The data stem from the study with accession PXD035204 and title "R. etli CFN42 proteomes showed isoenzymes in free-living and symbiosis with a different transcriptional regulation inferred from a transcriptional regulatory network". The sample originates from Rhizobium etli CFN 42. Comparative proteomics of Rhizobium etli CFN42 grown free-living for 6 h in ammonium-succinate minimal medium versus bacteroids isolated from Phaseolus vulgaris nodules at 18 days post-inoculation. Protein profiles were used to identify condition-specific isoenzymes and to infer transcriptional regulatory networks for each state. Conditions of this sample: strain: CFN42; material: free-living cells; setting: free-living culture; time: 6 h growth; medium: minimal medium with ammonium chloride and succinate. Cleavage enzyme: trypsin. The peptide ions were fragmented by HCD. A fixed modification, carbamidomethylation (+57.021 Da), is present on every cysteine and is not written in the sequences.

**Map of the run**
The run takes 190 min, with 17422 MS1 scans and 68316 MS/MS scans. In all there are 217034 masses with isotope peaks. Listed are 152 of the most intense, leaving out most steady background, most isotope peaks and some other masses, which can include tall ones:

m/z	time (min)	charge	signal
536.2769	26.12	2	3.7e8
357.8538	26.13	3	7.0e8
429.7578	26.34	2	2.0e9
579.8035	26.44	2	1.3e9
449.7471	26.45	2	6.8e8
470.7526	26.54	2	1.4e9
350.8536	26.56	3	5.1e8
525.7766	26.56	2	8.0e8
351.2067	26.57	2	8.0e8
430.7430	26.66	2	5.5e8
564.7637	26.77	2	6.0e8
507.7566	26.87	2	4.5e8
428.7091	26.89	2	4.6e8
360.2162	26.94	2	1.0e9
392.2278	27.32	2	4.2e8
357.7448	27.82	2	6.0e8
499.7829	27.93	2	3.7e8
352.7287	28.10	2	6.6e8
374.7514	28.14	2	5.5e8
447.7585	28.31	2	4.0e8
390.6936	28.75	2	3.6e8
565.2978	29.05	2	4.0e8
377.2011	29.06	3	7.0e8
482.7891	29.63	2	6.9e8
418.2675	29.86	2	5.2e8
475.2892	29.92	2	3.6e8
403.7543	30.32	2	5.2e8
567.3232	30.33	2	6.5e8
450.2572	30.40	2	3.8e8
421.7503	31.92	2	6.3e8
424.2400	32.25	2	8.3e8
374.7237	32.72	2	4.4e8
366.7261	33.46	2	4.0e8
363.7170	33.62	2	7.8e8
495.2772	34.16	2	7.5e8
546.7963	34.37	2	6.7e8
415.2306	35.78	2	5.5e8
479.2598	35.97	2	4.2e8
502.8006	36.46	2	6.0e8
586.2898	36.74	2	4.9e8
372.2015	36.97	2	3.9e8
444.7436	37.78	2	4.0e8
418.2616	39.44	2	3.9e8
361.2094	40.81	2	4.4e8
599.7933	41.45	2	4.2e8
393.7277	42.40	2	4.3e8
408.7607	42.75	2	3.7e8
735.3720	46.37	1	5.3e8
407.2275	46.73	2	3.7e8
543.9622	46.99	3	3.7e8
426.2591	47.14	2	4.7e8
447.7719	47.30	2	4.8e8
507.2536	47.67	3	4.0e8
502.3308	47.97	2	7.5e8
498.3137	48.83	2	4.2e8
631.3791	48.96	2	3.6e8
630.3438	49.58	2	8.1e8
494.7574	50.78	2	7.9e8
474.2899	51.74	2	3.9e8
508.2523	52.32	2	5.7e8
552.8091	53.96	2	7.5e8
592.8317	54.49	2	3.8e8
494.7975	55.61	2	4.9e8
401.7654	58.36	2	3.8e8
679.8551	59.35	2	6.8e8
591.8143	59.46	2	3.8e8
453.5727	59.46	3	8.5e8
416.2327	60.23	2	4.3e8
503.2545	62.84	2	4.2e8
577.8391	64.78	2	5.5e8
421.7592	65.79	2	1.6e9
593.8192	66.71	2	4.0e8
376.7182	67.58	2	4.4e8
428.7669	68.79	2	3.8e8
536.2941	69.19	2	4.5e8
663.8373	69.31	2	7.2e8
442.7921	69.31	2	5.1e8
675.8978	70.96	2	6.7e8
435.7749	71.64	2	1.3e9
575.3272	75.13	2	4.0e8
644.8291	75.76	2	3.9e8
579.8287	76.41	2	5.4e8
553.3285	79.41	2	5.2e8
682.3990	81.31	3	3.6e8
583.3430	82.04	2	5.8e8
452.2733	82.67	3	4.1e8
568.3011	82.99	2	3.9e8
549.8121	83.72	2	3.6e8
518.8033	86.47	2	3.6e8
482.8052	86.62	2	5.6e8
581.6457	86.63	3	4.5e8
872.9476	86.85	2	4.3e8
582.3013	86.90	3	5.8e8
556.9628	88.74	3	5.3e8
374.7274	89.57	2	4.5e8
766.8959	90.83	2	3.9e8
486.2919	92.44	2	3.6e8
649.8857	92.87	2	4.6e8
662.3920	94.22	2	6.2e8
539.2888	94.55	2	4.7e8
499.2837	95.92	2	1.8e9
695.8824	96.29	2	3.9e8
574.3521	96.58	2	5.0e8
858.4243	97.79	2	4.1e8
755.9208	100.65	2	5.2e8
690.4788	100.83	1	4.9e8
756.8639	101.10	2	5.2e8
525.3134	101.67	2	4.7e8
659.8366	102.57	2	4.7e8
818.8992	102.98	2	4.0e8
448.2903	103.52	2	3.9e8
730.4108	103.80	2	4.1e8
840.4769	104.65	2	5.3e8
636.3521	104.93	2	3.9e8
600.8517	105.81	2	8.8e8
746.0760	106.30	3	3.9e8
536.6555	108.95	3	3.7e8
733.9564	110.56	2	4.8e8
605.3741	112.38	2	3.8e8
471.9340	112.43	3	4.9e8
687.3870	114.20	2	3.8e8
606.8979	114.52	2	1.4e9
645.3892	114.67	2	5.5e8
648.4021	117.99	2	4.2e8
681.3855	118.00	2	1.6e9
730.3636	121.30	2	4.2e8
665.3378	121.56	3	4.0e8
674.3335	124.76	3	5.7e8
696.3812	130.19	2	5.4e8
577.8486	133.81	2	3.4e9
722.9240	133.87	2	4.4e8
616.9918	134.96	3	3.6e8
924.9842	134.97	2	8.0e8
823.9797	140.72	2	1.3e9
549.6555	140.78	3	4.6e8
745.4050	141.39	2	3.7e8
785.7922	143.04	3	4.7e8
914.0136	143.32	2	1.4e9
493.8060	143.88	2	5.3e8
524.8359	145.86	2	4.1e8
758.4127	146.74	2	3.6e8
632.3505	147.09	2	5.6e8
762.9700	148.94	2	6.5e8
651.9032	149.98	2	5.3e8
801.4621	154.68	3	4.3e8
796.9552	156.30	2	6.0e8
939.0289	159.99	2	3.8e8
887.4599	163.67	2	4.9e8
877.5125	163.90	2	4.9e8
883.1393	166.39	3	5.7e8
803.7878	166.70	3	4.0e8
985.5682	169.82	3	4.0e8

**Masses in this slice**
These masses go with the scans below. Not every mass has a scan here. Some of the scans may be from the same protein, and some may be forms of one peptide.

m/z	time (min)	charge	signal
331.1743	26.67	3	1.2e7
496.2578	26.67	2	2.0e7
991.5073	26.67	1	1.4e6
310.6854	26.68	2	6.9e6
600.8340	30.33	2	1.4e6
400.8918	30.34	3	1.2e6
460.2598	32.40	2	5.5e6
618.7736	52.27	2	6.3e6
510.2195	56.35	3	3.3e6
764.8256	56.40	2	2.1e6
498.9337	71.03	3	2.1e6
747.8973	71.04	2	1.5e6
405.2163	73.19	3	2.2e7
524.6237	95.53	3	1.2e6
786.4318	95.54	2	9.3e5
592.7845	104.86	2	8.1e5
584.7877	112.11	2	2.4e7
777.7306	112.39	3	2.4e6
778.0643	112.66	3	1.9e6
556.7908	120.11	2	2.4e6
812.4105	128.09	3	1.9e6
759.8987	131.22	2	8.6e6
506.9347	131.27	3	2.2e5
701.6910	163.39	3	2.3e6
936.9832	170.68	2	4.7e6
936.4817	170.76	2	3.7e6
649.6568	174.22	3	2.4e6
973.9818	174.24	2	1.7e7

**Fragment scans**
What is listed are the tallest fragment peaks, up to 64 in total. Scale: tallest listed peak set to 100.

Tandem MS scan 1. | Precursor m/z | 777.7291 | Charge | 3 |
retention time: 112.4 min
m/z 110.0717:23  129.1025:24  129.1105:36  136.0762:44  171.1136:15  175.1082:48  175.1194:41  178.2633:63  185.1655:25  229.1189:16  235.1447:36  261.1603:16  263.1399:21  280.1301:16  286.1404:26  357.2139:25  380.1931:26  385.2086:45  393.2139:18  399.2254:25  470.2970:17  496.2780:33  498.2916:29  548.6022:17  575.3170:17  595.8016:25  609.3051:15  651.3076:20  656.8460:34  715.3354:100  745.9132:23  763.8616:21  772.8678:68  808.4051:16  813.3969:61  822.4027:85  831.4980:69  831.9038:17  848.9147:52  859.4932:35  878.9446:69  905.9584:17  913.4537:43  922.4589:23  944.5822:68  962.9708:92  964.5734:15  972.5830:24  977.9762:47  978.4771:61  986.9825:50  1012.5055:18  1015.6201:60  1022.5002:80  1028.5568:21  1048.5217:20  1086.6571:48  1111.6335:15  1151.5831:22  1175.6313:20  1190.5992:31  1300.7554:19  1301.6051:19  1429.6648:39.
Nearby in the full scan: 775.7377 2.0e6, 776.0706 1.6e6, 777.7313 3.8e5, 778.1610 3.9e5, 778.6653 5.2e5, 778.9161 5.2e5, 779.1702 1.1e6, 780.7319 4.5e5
Marked peaks: {"175.11": "y2 +GV", "978.48": "b9", "772.87": "b14++", "822.40": "b15++ +V", "878.94": "b16++ +L", "922.46": "b17++ +S", "986.98": "b18++ +E", "1022.50": "b19++ +A", "763.86": "b14-H2O++", "813.40": "b15-H2O++", "913.45": "b17-H2O++", "977.98": "b18-H2O++", "185.17": "a2", "110.07": "imm H"}
Top hit: LVASHDFHAATHEQVLSEAIGV
Probability correct: 45%
Next best: IVASHDFHAATHEQVLSEAIGV (prob. 45%)
Source protein: Probable sugar ABC transporter, ATP-binding protein (RHE_CH00491, Q2KCX4)

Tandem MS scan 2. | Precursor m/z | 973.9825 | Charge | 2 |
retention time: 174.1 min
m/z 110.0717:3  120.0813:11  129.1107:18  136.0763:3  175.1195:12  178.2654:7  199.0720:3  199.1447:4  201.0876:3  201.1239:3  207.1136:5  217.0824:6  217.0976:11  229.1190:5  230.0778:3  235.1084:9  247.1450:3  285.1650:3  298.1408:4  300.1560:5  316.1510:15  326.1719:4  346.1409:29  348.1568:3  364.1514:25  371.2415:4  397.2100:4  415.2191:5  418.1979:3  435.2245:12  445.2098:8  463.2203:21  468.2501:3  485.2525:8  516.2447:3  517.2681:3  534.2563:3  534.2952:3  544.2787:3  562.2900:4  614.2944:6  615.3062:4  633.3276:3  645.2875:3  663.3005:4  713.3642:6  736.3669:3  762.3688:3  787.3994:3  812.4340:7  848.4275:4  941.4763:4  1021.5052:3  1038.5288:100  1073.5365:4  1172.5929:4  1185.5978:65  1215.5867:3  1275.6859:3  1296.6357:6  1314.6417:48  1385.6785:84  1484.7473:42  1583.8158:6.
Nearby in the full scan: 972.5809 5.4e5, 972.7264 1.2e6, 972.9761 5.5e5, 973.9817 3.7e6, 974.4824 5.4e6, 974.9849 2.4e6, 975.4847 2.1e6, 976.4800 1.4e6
Marked peaks: {"175.12": "y1 +R", "485.25": "y3 +FY", "614.29": "y4 +E", "713.36": "y5 +V", "812.43": "y6 +V", "941.48": "y7 +E", "1038.53": "y8 +P", "1185.60": "y9 +F", "1314.64": "y10 +E", "1385.68": "y11 +A", "1484.75": "y12 +V", "1583.82": "y13 +V", "235.11": "b2 +FS", "364.15": "b3 +E", "463.22": "b4 +V", "562.29": "b5 +V", "633.33": "b6 +A", "762.37": "b7 +E", "1021.51": "y8-NH3", "1296.64": "y10-H2O", "848.43": "y14-NH3++", "217.10": "b2-H2O", "346.14": "b3-H2O", "445.21": "b4-H2O", "544.28": "b5-H2O", "207.11": "a2", "435.22": "a4", "534.30": "a5", "199.07": "internal SE-H2O", "199.14": "internal VV", "201.09": "internal AE", "201.12": "internal EV-CO", "217.08": "internal SE", "229.12": "internal EV", "298.14": "internal SEV-H2O", "300.16": "internal VAE", "316.15": "internal SEV", "326.17": "internal PEV", "348.16": "internal AEF", "415.22": "internal SEVV", "120.08": "imm F", "136.08": "imm Y"}
Top hit: FSEVVAEFPEVVEFYR
Probability correct: 99%
Source protein: Probable transcriptional regulator protein, AsnC family (RHE_CH02438, Q2K7H1)

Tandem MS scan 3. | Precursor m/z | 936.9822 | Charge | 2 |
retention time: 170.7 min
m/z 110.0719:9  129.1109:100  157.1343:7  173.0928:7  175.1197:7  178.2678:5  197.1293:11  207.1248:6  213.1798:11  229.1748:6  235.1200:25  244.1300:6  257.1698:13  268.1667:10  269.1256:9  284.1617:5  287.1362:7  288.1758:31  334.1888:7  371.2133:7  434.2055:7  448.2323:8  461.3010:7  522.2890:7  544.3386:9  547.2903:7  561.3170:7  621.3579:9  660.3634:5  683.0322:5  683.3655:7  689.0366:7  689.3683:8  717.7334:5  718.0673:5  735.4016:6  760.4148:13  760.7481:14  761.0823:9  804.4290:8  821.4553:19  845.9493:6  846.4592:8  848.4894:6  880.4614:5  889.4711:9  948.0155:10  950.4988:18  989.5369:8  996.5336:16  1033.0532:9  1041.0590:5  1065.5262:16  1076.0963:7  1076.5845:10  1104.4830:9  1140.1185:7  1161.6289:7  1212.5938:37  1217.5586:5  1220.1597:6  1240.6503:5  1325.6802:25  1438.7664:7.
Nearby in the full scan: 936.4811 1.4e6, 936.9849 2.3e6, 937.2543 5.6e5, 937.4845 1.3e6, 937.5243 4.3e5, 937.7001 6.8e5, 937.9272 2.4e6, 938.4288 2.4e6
Marked peaks: {"175.12": "y1 +R", "821.46": "y7", "950.50": "y8 +E", "1065.53": "y9 +D", "1212.59": "y10 +F", "1325.68": "y11 +I", "1438.77": "y12 +L", "287.14": "b3 +GTQ", "434.21": "b4 +F", "547.29": "b5 +L", "804.43": "y7-NH3", "269.13": "b3-H2O"}
Top hit: GTQFLIFDEPTAYLTR isolated at M+1
Probability correct: 99%
Source protein: Probable sugar ABC transporter, ATP-binding protein (RHE_CH00491, Q2KCX4)

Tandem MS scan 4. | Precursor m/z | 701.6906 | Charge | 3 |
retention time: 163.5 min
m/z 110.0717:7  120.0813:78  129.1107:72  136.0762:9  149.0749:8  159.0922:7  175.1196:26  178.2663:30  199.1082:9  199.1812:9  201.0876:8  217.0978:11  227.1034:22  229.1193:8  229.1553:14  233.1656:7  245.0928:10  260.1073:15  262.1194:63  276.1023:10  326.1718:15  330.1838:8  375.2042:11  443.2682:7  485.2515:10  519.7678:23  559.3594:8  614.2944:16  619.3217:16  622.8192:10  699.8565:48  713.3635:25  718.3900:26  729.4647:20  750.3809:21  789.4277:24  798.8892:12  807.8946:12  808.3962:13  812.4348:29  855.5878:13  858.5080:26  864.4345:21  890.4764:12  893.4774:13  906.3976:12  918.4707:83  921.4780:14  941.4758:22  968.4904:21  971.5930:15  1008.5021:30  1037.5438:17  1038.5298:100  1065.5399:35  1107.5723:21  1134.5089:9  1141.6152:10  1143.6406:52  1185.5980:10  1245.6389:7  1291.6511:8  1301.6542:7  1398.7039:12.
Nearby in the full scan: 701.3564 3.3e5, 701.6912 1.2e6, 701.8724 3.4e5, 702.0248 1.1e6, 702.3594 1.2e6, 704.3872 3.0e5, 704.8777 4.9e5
Compared with scan 2, the neutral mass is about 156.10 Da heavier. The peaks in common include scan 2's y1, y3, y4, y5, y6, y7, y8 and y9. Shifted by that mass: that scan's b4 to 619.32 (b5 here), b5 to 718.39 (b6 here), b6 to 789.43 (b7 here), b7 to 918.47 (b8 here).
Marked peaks: {"175.12": "y1 +R", "485.25": "y3 +FY", "614.29": "y4 +E", "713.36": "y5 +V", "812.43": "y6 +V", "941.48": "y7 +E", "1038.53": "y8 +P", "519.77": "y8++", "1185.60": "y9 +F", "619.32": "b5", "718.39": "b6 +V", "789.43": "b7 +A", "918.47": "b8 +E", "1065.54": "b9 +F", "890.48": "a8", "1037.54": "a9", "199.11": "internal PE-CO", "201.09": "internal AE", "227.10": "internal PE", "229.12": "internal EV", "326.17": "internal PEV", "120.08": "imm F", "136.08": "imm Y"}
Top hit: RFSEVVAEFPEVVEFYR
Probability correct: 99%
Source protein: Probable transcriptional regulator protein, AsnC family (RHE_CH02438, Q2K7H1)
Probably co-isolated: FNIIDTPGHVDFTIEVER (3+), giving b2 262.12, b3 375.20, y7 893.48, y8 1008.50, y9 1107.57, y11 1301.65, y12 1398.70

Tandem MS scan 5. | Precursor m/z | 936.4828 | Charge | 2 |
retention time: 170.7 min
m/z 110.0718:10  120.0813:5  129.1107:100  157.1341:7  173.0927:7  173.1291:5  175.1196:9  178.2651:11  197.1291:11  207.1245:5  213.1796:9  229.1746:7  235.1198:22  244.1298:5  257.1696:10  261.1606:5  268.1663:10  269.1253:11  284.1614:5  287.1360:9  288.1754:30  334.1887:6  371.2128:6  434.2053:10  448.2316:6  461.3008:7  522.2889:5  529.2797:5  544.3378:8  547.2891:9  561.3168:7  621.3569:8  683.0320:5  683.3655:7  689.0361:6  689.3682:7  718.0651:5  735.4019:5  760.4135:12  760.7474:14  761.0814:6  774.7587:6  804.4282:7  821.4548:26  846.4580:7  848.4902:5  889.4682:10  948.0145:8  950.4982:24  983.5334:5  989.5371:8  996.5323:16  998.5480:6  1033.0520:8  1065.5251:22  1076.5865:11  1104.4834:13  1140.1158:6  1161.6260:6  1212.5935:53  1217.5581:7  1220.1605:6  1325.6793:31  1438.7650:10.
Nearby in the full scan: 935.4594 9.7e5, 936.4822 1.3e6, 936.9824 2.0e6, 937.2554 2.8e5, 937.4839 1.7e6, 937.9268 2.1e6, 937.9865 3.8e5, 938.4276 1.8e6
Marked peaks: {"175.12": "y1 +R", "821.45": "y7", "950.50": "y8 +E", "1065.53": "y9 +D", "1212.59": "y10 +F", "1325.68": "y11 +I", "1438.77": "y12 +L", "287.14": "b3 +GTQ", "434.21": "b4 +F", "547.29": "b5 +L", "804.43": "y7-NH3", "269.13": "b3-H2O", "529.28": "b5-H2O", "120.08": "imm F"}
Top hit: GTQFLIFDEPTAYLTR
Probability correct: 99%
Source protein: Probable sugar ABC transporter, ATP-binding protein (RHE_CH00491, Q2KCX4)

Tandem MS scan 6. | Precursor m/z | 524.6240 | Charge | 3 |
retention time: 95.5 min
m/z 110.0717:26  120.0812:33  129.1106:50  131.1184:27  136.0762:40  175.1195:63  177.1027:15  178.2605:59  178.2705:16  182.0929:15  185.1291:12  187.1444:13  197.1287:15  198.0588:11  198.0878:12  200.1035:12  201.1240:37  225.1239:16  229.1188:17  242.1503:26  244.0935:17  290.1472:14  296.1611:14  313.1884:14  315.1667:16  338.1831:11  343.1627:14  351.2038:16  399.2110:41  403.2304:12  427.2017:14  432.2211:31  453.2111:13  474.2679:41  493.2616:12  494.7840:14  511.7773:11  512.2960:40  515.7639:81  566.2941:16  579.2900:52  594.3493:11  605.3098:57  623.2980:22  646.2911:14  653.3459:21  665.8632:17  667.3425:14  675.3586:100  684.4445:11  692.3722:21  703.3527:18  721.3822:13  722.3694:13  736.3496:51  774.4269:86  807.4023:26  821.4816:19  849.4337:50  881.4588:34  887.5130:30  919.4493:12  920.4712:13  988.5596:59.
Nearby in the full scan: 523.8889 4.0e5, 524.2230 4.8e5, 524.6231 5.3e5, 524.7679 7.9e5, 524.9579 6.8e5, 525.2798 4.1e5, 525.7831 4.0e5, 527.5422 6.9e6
Marked peaks: {"175.12": "y1 +R", "399.21": "y3 +SH", "512.30": "y4 +I", "675.36": "y5 +Y", "338.18": "y5++", "774.43": "y6 +V", "887.51": "y7 +I", "988.56": "y8 +T", "494.78": "y8++", "665.86": "y12++", "242.15": "b2 +LQ", "721.38": "y13-NH3++", "225.12": "b2-NH3", "566.29": "b6-H2O", "667.34": "b7-H2O", "244.09": "internal GEG", "343.16": "internal GEGV", "110.07": "imm H", "136.08": "imm Y"}
Top hit: LQGEGVTIVYISHR
Probability correct: 99%
Source protein: Probable sugar ABC transporter, ATP-binding protein (RHE_CH00491, Q2KCX4)
Probably co-isolated: QALMMAIDR (2+), giving b2 200.10, y2 290.15, b3 313.19, y3 403.23, y4 474.27, y5 605.31, y6 736.35, y7 849.43, y8 920.47

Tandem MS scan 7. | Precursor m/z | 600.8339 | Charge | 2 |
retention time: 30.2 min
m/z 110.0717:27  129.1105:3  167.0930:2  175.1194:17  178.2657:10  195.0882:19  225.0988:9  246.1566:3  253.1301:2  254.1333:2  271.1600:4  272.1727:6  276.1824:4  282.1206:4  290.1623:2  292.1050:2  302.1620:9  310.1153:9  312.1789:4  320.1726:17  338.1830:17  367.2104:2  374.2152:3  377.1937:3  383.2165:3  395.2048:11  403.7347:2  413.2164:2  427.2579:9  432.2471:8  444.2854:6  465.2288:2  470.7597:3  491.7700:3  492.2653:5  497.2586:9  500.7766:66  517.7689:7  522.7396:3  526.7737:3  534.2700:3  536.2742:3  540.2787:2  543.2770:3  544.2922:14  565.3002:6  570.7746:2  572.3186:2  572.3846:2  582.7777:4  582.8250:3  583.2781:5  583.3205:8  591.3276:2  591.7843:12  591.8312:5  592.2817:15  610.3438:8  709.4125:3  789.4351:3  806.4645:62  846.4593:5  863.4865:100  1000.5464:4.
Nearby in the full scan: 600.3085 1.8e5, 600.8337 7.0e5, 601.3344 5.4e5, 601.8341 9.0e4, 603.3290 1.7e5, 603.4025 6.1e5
Marked peaks: {"175.12": "y1 +R", "246.16": "y2 +A", "383.22": "y3 +H", "497.26": "y4 +N", "610.34": "y5 +I", "709.41": "y6 +V", "806.46": "y7 +P", "403.73": "y7++", "863.49": "y8 +G", "432.25": "y8++", "1000.55": "y9 +H", "500.78": "y9++", "544.29": "y10++ +S", "338.18": "b3 +LSH", "395.20": "b4 +G", "591.33": "b6 +PV", "789.44": "y7-NH3", "846.46": "y8-NH3", "320.17": "b3-H2O", "377.19": "b4-H2O", "367.21": "a4", "591.83": "prec-H2O++", "167.09": "internal HG-CO", "195.09": "internal HG", "225.10": "internal SH", "282.12": "internal SHG", "110.07": "imm H"}
Top hit: LSHGPVINHAR
Probability correct: 99%
Source protein: Probable sugar ABC transporter, ATP-binding protein (RHE_CH00491, Q2KCX4)

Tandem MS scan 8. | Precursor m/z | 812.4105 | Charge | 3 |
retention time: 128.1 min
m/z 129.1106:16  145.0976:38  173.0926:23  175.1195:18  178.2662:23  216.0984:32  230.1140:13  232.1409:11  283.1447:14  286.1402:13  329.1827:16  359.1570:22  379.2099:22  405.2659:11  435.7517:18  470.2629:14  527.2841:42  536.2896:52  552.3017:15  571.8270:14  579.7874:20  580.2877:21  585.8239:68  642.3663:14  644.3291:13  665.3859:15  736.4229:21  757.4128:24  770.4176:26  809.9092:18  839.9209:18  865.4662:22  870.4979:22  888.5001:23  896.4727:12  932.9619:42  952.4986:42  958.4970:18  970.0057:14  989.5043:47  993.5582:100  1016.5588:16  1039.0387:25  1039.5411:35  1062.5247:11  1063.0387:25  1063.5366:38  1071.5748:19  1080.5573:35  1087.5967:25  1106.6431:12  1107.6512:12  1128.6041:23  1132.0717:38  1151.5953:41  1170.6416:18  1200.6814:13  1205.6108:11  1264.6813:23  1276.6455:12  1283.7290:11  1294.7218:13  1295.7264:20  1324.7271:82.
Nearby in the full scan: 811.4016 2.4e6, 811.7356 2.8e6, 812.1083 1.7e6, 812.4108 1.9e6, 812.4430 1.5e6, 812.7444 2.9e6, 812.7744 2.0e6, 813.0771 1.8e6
Marked peaks: {"175.12": "y1 +R", "770.42": "y7", "958.50": "y9 +ST", "1071.57": "y10 +L", "536.29": "y10++", "1128.60": "y11 +G", "1324.73": "y13 +PV", "839.92": "y16++ +CGH", "932.96": "y17++ +W", "989.50": "y18++ +L", "1039.04": "y19++ +V", "1132.07": "y21++ +GE", "173.09": "b2 +TA", "230.11": "b3 +G", "359.16": "b4 +E", "527.28": "y10-H2O++", "145.10": "a2", "286.14": "internal GEV", "1039.54": "y19++ isotope"}
Top hit: TAGEVLWCGHPVGLSTPNEAIAR
Probability correct: 99%
Source protein: Probable sugar ABC transporter, ATP-binding protein (RHE_CH00491, Q2KCX4)

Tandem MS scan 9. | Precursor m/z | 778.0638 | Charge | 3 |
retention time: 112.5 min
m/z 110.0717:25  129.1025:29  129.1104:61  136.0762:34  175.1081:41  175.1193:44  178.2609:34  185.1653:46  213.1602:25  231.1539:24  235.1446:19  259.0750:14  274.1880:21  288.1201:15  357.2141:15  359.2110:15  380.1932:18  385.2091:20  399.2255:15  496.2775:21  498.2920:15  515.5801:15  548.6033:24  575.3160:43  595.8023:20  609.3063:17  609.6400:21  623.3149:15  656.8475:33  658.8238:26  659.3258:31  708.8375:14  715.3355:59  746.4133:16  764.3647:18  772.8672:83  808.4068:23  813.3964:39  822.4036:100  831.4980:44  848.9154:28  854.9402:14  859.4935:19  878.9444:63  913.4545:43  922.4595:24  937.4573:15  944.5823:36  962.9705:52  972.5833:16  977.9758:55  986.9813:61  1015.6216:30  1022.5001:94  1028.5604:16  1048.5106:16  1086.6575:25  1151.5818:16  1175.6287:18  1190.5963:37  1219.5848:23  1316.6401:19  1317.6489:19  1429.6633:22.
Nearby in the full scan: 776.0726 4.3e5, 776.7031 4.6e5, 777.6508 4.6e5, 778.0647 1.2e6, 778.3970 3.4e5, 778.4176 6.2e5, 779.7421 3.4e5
Marked peaks: {"175.11": "y2 +GV", "854.94": "y16++", "213.16": "b2 +LV", "623.31": "b6", "708.84": "b13++", "772.87": "b14++ +Q", "822.40": "b15++ +V", "878.94": "b16++ +L", "922.46": "b17++ +S", "986.98": "b18++ +E", "1022.50": "b19++ +A", "813.40": "b15-H2O++", "913.45": "b17-H2O++", "977.98": "b18-H2O++", "185.17": "a2", "288.12": "internal SEA", "110.07": "imm H"}
Top hit: LVASHDFHAATHEQVLSEAIGV isolated at M+1
Probability correct: 45%
Next best: IVASHDFHAATHEQVLSEAIGV isolated at M+1 (prob. 45%)
Source protein: Probable sugar ABC transporter, ATP-binding protein (RHE_CH00491, Q2KCX4)

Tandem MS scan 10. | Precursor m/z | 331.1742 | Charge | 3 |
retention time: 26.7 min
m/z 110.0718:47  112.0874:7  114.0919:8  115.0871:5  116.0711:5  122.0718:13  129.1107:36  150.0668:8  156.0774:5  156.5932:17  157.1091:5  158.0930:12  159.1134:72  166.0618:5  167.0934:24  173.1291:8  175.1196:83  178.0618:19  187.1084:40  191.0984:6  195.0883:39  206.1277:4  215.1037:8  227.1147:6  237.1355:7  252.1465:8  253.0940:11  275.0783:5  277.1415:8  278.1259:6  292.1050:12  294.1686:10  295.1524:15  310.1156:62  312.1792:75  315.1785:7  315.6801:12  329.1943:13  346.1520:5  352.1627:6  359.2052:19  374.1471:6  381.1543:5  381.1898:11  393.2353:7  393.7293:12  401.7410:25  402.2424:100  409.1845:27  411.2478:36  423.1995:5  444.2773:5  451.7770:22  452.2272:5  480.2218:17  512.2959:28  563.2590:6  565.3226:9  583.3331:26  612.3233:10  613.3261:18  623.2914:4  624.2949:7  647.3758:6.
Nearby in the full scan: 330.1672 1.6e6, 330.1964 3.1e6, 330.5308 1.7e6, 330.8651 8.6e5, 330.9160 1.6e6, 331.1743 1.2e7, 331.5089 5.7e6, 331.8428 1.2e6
Marked peaks: {"175.12": "y1 +R", "312.18": "y2 +H", "156.59": "y2++", "411.25": "y3 +V", "206.13": "y3++", "512.30": "y4 +T", "583.33": "y5 +A", "195.09": "b2 +GH", "310.12": "b3 +D", "409.18": "b4 +V", "480.22": "b5 +A", "157.11": "y1-H2O", "158.09": "y1-NH3", "294.17": "y2-H2O", "295.15": "y2-NH3", "393.24": "y3-H2O", "565.32": "y5-H2O", "292.11": "b3-H2O", "563.26": "b6-H2O", "167.09": "a2", "381.19": "a4", "452.23": "a5", "187.11": "internal DV-CO", "215.10": "internal DV", "237.14": "internal VH", "253.09": "internal HD", "352.16": "internal HDV", "423.20": "internal HDVA", "110.07": "imm H", "112.09": "imm R-NH3"}
Top hit: GHDVATVHR
Probability correct: 99%
Source protein: Glutamine-dependent NAD(+) synthetase (nadE, Q2K7N5)

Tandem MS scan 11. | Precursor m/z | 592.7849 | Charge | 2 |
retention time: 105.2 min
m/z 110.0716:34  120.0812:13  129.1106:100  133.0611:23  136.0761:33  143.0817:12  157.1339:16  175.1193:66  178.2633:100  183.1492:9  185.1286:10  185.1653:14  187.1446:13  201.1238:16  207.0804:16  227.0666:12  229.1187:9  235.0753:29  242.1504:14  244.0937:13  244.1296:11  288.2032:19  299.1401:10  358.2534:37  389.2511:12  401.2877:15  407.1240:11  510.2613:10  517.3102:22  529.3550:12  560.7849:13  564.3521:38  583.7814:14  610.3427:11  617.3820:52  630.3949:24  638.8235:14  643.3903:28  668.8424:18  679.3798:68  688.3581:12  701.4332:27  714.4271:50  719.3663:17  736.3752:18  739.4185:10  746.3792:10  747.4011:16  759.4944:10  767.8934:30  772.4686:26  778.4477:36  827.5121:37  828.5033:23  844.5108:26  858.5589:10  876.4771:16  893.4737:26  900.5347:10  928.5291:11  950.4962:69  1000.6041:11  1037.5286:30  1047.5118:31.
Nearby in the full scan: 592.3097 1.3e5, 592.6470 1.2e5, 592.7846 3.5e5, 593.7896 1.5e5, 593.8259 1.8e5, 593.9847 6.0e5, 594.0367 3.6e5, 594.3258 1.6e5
Marked peaks: {"175.12": "y1 +R", "288.20": "y2 +L", "401.29": "y3 +L", "564.35": "y4 +Y", "679.38": "y5 +D", "778.45": "y6 +V", "893.47": "y7 +D", "950.50": "y8 +G", "1037.53": "y9 +S", "235.08": "b2 +M(ox)S", "407.12": "b4 +GD", "510.26": "y9-H2O++", "207.08": "a2", "560.78": "prec-CH4SO++", "583.78": "prec-H2O++", "136.08": "imm Y"}
Top hit: M(ox)SGDVDYLLR
Probability correct: 99%
Source protein: Probable transcriptional regulator protein, AsnC family (RHE_CH02438, Q2K7H1)

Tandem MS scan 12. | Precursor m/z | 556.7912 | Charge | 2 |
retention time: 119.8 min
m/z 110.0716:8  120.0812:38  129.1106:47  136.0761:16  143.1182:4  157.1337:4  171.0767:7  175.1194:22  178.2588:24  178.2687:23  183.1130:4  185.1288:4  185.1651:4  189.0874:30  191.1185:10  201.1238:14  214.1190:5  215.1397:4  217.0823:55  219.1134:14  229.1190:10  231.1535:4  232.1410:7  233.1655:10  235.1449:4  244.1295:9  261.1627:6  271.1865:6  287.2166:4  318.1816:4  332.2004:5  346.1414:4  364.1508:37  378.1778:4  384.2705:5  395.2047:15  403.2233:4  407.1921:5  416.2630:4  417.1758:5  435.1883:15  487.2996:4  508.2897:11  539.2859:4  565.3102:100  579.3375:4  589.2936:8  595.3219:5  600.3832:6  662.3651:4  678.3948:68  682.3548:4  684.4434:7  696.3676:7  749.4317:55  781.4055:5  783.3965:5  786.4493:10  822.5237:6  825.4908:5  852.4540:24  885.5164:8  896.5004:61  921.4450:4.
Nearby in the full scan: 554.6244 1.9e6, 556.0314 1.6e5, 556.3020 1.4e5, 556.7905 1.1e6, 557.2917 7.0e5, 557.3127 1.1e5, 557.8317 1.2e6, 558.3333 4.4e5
Marked peaks: {"175.12": "y1 +R", "232.14": "y2 +G", "395.20": "y3 +Y", "508.29": "y4 +L", "565.31": "y5 +G", "678.39": "y6 +L", "749.43": "y7 +A", "896.50": "y8 +F", "217.08": "b2 +SE", "364.15": "b3 +F", "435.19": "b4 +A", "378.18": "y3-NH3", "346.14": "b3-H2O", "417.18": "b4-H2O", "189.09": "a2", "407.19": "a4", "157.13": "internal AL-CO", "185.13": "internal AL", "191.12": "internal FA-CO", "219.11": "internal FA", "332.20": "internal FAL", "120.08": "imm F", "136.08": "imm Y"}
Top hit: SEFALGLYGR
Probability correct: 99%
Source protein: Probable sugar ABC transporter, ATP-binding protein (RHE_CH00491, Q2KCX4)

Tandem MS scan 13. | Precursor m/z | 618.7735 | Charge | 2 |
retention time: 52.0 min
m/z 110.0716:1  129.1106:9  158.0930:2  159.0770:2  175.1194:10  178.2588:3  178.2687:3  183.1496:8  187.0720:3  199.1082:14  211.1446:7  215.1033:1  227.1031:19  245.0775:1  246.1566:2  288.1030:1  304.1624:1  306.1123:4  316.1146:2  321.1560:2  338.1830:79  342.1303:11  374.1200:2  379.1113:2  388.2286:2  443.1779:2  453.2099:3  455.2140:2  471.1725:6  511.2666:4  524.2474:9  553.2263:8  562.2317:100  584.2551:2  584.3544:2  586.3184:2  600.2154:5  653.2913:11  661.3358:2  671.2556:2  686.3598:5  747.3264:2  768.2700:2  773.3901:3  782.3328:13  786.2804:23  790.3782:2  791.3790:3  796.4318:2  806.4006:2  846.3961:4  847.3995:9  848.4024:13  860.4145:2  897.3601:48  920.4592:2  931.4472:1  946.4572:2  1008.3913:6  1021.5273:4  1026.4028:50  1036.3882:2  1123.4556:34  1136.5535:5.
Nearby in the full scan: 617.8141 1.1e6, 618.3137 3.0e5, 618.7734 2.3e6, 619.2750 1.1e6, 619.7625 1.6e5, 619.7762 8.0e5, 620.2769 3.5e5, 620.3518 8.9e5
Marked peaks: {"175.12": "y1 +R", "338.18": "y2 +Y", "453.21": "y3 +D", "524.25": "y4 +A", "653.29": "y5 +E", "782.33": "y6 +E", "897.36": "y7 +D", "1026.40": "y8 +E", "1123.46": "y9 +P", "562.23": "y9++", "211.14": "b2 +IP", "455.21": "b4 +ED", "584.26": "b5 +E", "158.09": "y1-NH3", "321.16": "y2-NH3", "1008.39": "y8-H2O", "553.23": "y9-H2O++", "183.15": "a2", "159.08": "internal AD-CO", "187.07": "internal AD", "199.11": "internal PE-CO", "227.10": "internal PE", "245.08": "internal ED", "316.11": "internal EAD", "342.13": "internal PED", "374.12": "internal EDE", "471.17": "internal PEDE", "600.22": "internal PEDEE", "671.26": "internal PEDEEA"}
Top hit: IPEDEEADYR
Probability correct: 99%
Source protein: Glutamine-dependent NAD(+) synthetase (nadE, Q2K7N5)

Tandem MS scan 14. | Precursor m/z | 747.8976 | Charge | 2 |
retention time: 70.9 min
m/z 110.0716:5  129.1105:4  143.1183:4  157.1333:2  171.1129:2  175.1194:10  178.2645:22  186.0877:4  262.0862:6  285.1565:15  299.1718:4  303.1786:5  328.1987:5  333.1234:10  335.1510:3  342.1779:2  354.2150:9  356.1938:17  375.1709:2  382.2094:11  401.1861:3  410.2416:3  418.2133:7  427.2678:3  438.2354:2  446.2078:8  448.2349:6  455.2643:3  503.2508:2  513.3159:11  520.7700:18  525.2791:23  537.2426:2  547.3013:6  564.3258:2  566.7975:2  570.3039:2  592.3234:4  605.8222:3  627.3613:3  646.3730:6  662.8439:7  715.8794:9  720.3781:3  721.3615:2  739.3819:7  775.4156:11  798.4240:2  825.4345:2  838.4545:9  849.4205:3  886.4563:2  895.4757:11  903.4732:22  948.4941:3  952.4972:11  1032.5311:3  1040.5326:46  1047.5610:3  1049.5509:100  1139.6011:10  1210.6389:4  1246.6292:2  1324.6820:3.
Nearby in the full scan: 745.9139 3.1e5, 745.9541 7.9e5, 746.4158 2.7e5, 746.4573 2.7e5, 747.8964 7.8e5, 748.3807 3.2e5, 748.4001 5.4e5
Marked peaks: {"175.12": "y1 +R", "335.15": "y2 +C", "448.23": "y3 +L", "547.30": "y4 +V", "646.37": "y5 +V", "775.42": "y6 +E", "903.47": "y7 +Q", "1040.53": "y8 +H", "520.77": "y8++", "1139.60": "y9 +V", "570.30": "y9++", "1210.64": "y10 +A", "605.82": "y10++", "1324.68": "y11 +N", "662.84": "y11++", "171.11": "b2 +GI", "285.16": "b3 +N", "356.19": "b4 +A", "455.26": "b5 +V", "592.32": "b6 +H", "720.38": "b7 +Q", "849.42": "b8 +E", "948.49": "b9 +V", "1047.56": "b10 +V", "438.24": "b5-NH3", "143.12": "a2", "328.20": "a4", "427.27": "a5", "564.33": "a6", "739.38": "prec-NH3++", "186.09": "internal NA", "110.07": "imm H"}
Top hit: GINAVHQEVVLCR
Probability correct: 99%
Source protein: Probable sugar ABC transporter, ATP-binding protein (RHE_CH00491, Q2KCX4)
Probably co-isolated: LAGGM(ox)PGGPNNPLGAR (2+), giving b4 299.17, y3 303.18, b5 446.21, y5 513.32, y6 627.36, y8 838.45, y9 895.48, y10 952.50, y11 1049.55

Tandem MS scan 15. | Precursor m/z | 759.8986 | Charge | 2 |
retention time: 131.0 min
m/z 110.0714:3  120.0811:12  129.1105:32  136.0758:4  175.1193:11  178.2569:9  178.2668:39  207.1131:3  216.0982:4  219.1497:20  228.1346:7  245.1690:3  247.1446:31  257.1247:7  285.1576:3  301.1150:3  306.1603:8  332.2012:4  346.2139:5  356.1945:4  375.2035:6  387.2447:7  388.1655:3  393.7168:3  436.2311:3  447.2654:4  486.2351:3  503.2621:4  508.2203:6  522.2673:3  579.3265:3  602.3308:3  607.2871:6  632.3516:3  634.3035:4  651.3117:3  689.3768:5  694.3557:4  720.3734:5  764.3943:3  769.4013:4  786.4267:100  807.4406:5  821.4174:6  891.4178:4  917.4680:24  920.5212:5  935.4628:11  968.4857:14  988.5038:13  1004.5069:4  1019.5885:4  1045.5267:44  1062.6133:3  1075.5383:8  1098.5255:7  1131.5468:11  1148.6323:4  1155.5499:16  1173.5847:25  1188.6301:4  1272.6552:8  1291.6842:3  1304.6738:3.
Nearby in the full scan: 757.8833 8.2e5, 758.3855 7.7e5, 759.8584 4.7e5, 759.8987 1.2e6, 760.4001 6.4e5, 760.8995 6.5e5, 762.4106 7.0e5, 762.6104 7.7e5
Marked peaks: {"175.12": "y1 +R", "436.23": "y3 +NF", "632.35": "y5 +PV", "689.38": "y6 +G", "786.43": "y7 +P", "393.72": "y7++", "917.47": "y8 +M", "988.50": "y9 +A", "1045.53": "y10 +G", "1173.58": "y11 +Q", "1272.66": "y12 +V", "247.14": "b2 +VF", "346.21": "b3 +V", "602.33": "b6 +QGA", "769.40": "y7-NH3", "219.15": "a2", "228.13": "internal VQ", "257.12": "internal QGA", "285.16": "internal VQG", "356.19": "internal VQGA", "375.20": "internal FVQ", "388.17": "internal QGAM", "120.08": "imm F"}
Top hit: VFVQGAMPGPVNFR
Probability correct: 99%
Source protein: Glutamine-dependent NAD(+) synthetase (nadE, Q2K7N5)

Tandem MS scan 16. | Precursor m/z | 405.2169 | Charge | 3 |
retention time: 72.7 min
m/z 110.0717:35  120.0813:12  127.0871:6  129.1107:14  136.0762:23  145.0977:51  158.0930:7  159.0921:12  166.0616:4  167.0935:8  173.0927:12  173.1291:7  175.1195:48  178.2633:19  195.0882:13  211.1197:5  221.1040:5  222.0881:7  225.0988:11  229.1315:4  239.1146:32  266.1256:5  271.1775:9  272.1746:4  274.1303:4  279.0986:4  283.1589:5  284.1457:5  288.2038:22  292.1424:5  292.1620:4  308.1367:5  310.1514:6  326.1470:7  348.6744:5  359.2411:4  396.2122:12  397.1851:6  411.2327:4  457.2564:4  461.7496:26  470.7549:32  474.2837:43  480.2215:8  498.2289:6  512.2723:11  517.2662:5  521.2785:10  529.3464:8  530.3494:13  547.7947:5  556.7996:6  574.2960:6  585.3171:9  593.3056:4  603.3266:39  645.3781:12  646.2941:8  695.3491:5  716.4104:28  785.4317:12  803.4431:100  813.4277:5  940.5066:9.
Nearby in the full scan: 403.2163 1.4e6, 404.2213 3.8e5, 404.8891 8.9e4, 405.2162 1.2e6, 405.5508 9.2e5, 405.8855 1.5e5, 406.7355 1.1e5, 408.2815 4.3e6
Marked peaks: {"175.12": "y1 +R", "288.20": "y2 +L", "474.28": "y3 +W", "603.33": "y4 +E", "716.41": "y5 +I", "803.44": "y6 +S", "940.51": "y7 +H", "470.75": "y7++", "521.28": "y8++ +T", "556.80": "y9++ +A", "173.09": "b2 +TA", "498.23": "b5 +THS", "158.09": "y1-NH3", "271.18": "y2-NH3", "457.26": "y3-NH3", "229.13": "y3-NH3++", "585.32": "y4-H2O", "785.43": "y6-H2O", "461.75": "y7-H2O++", "512.27": "y8-H2O++", "547.79": "y9-H2O++", "480.22": "b5-H2O", "593.31": "b6-H2O", "145.10": "a2", "211.12": "internal TH-CO", "221.10": "internal TH-H2O", "225.10": "internal HS", "239.11": "internal TH", "292.14": "internal ATH-H2O", "308.14": "internal THS-H2O", "310.15": "internal ATH", "326.15": "internal THS", "397.19": "internal ATHS", "110.07": "imm H", "159.09": "imm W"}
Top hit: TATHSIEWLR
Probability correct: 99%
Source protein: Probable transcriptional regulator protein, AsnC family (RHE_CH02438, Q2K7H1)

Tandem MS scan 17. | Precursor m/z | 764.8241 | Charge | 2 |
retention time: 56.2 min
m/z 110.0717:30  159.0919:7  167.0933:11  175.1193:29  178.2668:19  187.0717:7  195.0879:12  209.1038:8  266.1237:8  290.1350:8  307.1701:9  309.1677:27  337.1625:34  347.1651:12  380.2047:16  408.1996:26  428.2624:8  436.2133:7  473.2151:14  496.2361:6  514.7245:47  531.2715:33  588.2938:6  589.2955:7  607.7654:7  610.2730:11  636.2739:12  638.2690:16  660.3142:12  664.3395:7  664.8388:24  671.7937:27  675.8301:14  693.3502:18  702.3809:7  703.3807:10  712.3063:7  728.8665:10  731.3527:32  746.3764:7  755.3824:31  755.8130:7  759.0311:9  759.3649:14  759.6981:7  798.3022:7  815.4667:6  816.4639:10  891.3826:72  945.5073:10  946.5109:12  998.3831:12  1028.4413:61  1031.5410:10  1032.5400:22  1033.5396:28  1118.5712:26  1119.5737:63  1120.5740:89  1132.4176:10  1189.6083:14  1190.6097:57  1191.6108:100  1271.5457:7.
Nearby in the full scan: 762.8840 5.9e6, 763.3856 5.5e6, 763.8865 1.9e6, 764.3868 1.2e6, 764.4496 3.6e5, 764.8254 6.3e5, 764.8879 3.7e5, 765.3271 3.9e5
Marked peaks: {"175.12": "y1 +R", "531.27": "y5", "660.31": "y6 +E", "731.35": "y7 +A", "891.38": "y8 +C", "1028.44": "y9 +H", "514.72": "y9++", "607.77": "y10++ +W", "1271.55": "y11 +G", "636.27": "y11++", "671.79": "y12++ +A", "187.07": "b2 +GE", "638.27": "b6", "798.30": "b7 +C", "998.38": "b9 +AE", "610.27": "a6", "110.07": "imm H", "159.09": "imm W"}
Top hit: GEAGWHCAEGPMAR
Probability correct: 99%
Source protein: Glutamine-dependent NAD(+) synthetase (nadE, Q2K7N5)

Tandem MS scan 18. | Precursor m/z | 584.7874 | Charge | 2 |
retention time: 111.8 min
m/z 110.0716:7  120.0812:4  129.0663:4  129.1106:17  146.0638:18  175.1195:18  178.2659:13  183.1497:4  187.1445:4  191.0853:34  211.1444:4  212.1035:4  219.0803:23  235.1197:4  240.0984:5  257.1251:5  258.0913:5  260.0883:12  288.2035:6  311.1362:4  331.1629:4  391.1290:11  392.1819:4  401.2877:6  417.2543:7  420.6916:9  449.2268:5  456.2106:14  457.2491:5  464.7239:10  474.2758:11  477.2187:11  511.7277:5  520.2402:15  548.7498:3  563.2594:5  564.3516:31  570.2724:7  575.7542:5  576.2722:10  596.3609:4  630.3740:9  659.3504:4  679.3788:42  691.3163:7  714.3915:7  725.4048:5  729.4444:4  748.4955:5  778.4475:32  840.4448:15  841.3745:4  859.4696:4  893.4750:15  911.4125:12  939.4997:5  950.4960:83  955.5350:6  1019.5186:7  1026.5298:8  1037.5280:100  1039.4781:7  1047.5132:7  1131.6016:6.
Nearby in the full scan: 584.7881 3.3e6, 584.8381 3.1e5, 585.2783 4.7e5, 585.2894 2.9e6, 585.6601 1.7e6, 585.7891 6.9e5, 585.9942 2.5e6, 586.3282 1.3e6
Against scan 11, the neutral mass is about 15.99 Da lighter. Shared peaks include scan 11's y2, y3, y4, y5, y6, y7, y8 and y9. Shifted by that mass: that scan's b2 to 219.08, b4 to 391.13.
Marked peaks: {"175.12": "y1 +R", "288.20": "y2 +L", "401.29": "y3 +L", "564.35": "y4 +Y", "679.38": "y5 +D", "778.45": "y6 +V", "893.48": "y7 +D", "950.50": "y8 +G", "1037.53": "y9 +S", "219.08": "b2 +MS", "391.13": "b4 +GD", "1019.52": "y9-H2O", "258.09": "b3-H2O", "191.09": "a2", "576.27": "prec-NH3++", "260.09": "internal SGD", "392.18": "internal DYL"}
Top hit: MSGDVDYLLR
Probability correct: 99%
Source protein: Probable transcriptional regulator protein, AsnC family (RHE_CH02438, Q2K7H1)

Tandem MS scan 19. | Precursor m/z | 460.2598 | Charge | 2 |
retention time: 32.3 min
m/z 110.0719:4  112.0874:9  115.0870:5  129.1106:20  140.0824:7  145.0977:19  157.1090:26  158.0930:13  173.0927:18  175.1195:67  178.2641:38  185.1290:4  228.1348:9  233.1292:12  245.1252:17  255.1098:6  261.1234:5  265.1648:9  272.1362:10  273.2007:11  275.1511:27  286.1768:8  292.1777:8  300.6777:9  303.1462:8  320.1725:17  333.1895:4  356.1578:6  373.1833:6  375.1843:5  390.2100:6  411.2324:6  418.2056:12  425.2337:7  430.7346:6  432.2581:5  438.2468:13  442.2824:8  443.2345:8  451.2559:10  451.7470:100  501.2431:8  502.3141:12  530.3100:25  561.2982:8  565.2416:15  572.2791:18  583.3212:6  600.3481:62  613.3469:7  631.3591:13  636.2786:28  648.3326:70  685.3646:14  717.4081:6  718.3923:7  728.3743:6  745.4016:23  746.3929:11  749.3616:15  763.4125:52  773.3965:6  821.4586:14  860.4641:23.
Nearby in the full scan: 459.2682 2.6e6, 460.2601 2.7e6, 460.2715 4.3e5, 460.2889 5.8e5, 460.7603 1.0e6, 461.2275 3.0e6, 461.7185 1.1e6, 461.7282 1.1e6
Marked peaks: {"175.12": "y1 +R", "390.21": "y3 +TN", "600.35": "y5 +PI", "300.68": "y5++", "763.41": "y6 +Y", "320.17": "b2 +RY", "530.31": "b4 +PI", "631.36": "b5 +T", "745.40": "b6 +N", "157.11": "y1-H2O", "158.09": "y1-NH3", "272.14": "y2-NH3", "373.18": "y3-NH3", "583.32": "y5-NH3", "303.15": "b2-NH3", "613.35": "b5-H2O", "728.37": "b6-NH3", "292.18": "a2", "502.31": "a4", "717.41": "a6", "451.26": "prec-H2O++", "451.75": "prec-NH3++", "233.13": "internal YP-CO", "261.12": "internal YP", "112.09": "imm R-NH3"}
Top hit: RYPITNR
Probability correct: 99%
Source protein: Glutamine-dependent NAD(+) synthetase (nadE, Q2K7N5)
Probably co-isolated: TALAM(ox)GADR (2+), giving b2 173.09, b3 286.18, y4 418.21, y5 565.24, y6 636.28, y7 749.36

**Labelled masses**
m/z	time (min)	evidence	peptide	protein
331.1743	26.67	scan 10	GHDVATVHR	nadE
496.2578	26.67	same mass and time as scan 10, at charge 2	GHDVATVHR	nadE
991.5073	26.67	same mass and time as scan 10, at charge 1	GHDVATVHR	nadE
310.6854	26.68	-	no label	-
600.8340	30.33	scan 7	LSHGPVINHAR	Probable sugar ABC transporter, ATP-binding protein (Q2KCX4)
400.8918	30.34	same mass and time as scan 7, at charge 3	LSHGPVINHAR	Probable sugar ABC transporter, ATP-binding protein (Q2KCX4)
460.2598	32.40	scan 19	RYPITNR	nadE
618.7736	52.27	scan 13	IPEDEEADYR	nadE
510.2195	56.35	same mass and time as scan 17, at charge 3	GEAGWHCAEGPMAR	nadE
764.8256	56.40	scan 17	GEAGWHCAEGPMAR	nadE
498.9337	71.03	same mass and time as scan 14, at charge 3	GINAVHQEVVLCR	Probable sugar ABC transporter, ATP-binding protein (Q2KCX4)
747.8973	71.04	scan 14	GINAVHQEVVLCR	Probable sugar ABC transporter, ATP-binding protein (Q2KCX4)
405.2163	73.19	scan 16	TATHSIEWLR	Probable transcriptional regulator protein, AsnC family (Q2K7H1)
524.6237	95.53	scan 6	LQGEGVTIVYISHR	Probable sugar ABC transporter, ATP-binding protein (Q2KCX4)
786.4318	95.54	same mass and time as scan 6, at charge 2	LQGEGVTIVYISHR	Probable sugar ABC transporter, ATP-binding protein (Q2KCX4)
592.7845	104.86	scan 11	M(ox)SGDVDYLLR	Probable transcriptional regulator protein, AsnC family (Q2K7H1)
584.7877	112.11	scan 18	MSGDVDYLLR	Probable transcriptional regulator protein, AsnC family (Q2K7H1)
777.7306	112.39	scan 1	LVASHDFHAATHEQVLSEAIGV (I or L uncertain)	Probable sugar ABC transporter, ATP-binding protein (Q2KCX4)
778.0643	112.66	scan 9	LVASHDFHAATHEQVLSEAIGV isolated at M+1 (I or L uncertain)	Probable sugar ABC transporter, ATP-binding protein (Q2KCX4)
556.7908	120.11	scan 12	SEFALGLYGR	Probable sugar ABC transporter, ATP-binding protein (Q2KCX4)
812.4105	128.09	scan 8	TAGEVLWCGHPVGLSTPNEAIAR	Probable sugar ABC transporter, ATP-binding protein (Q2KCX4)
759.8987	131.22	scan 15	VFVQGAMPGPVNFR	nadE
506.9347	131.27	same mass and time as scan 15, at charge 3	VFVQGAMPGPVNFR	nadE
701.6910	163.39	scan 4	RFSEVVAEFPEVVEFYR	Probable transcriptional regulator protein, AsnC family (Q2K7H1)
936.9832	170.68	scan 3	GTQFLIFDEPTAYLTR isolated at M+1	Probable sugar ABC transporter, ATP-binding protein (Q2KCX4)
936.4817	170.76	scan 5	GTQFLIFDEPTAYLTR	Probable sugar ABC transporter, ATP-binding protein (Q2KCX4)
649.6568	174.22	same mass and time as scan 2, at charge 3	FSEVVAEFPEVVEFYR	Probable transcriptional regulator protein, AsnC family (Q2K7H1)
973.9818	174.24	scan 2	FSEVVAEFPEVVEFYR	Probable transcriptional regulator protein, AsnC family (Q2K7H1)

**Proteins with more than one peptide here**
- Scans 1, 3, 5, 6, 7, 8, 9, 12 and 14: 7 peptides of Probable sugar ABC transporter, ATP-binding protein (RHE_CH00491, Q2KCX4). These scans cover residues 82-117, 183-198, 211-224, 316-325, 383-393 and 496-517 of its 517 residues.
- Scans 2, 4, 11, 16 and 18: 4 peptides of Probable transcriptional regulator protein, AsnC family (RHE_CH02438, Q2K7H1). These scans cover residues 71-107 of its 162 residues.
- Scans 10, 13, 15, 17 and 19: 5 peptides of Glutamine-dependent NAD(+) synthetase (nadE, Q2K7N5). These scans cover residues 134-147, 254-277, 510-518 and 549-555 of its 559 residues.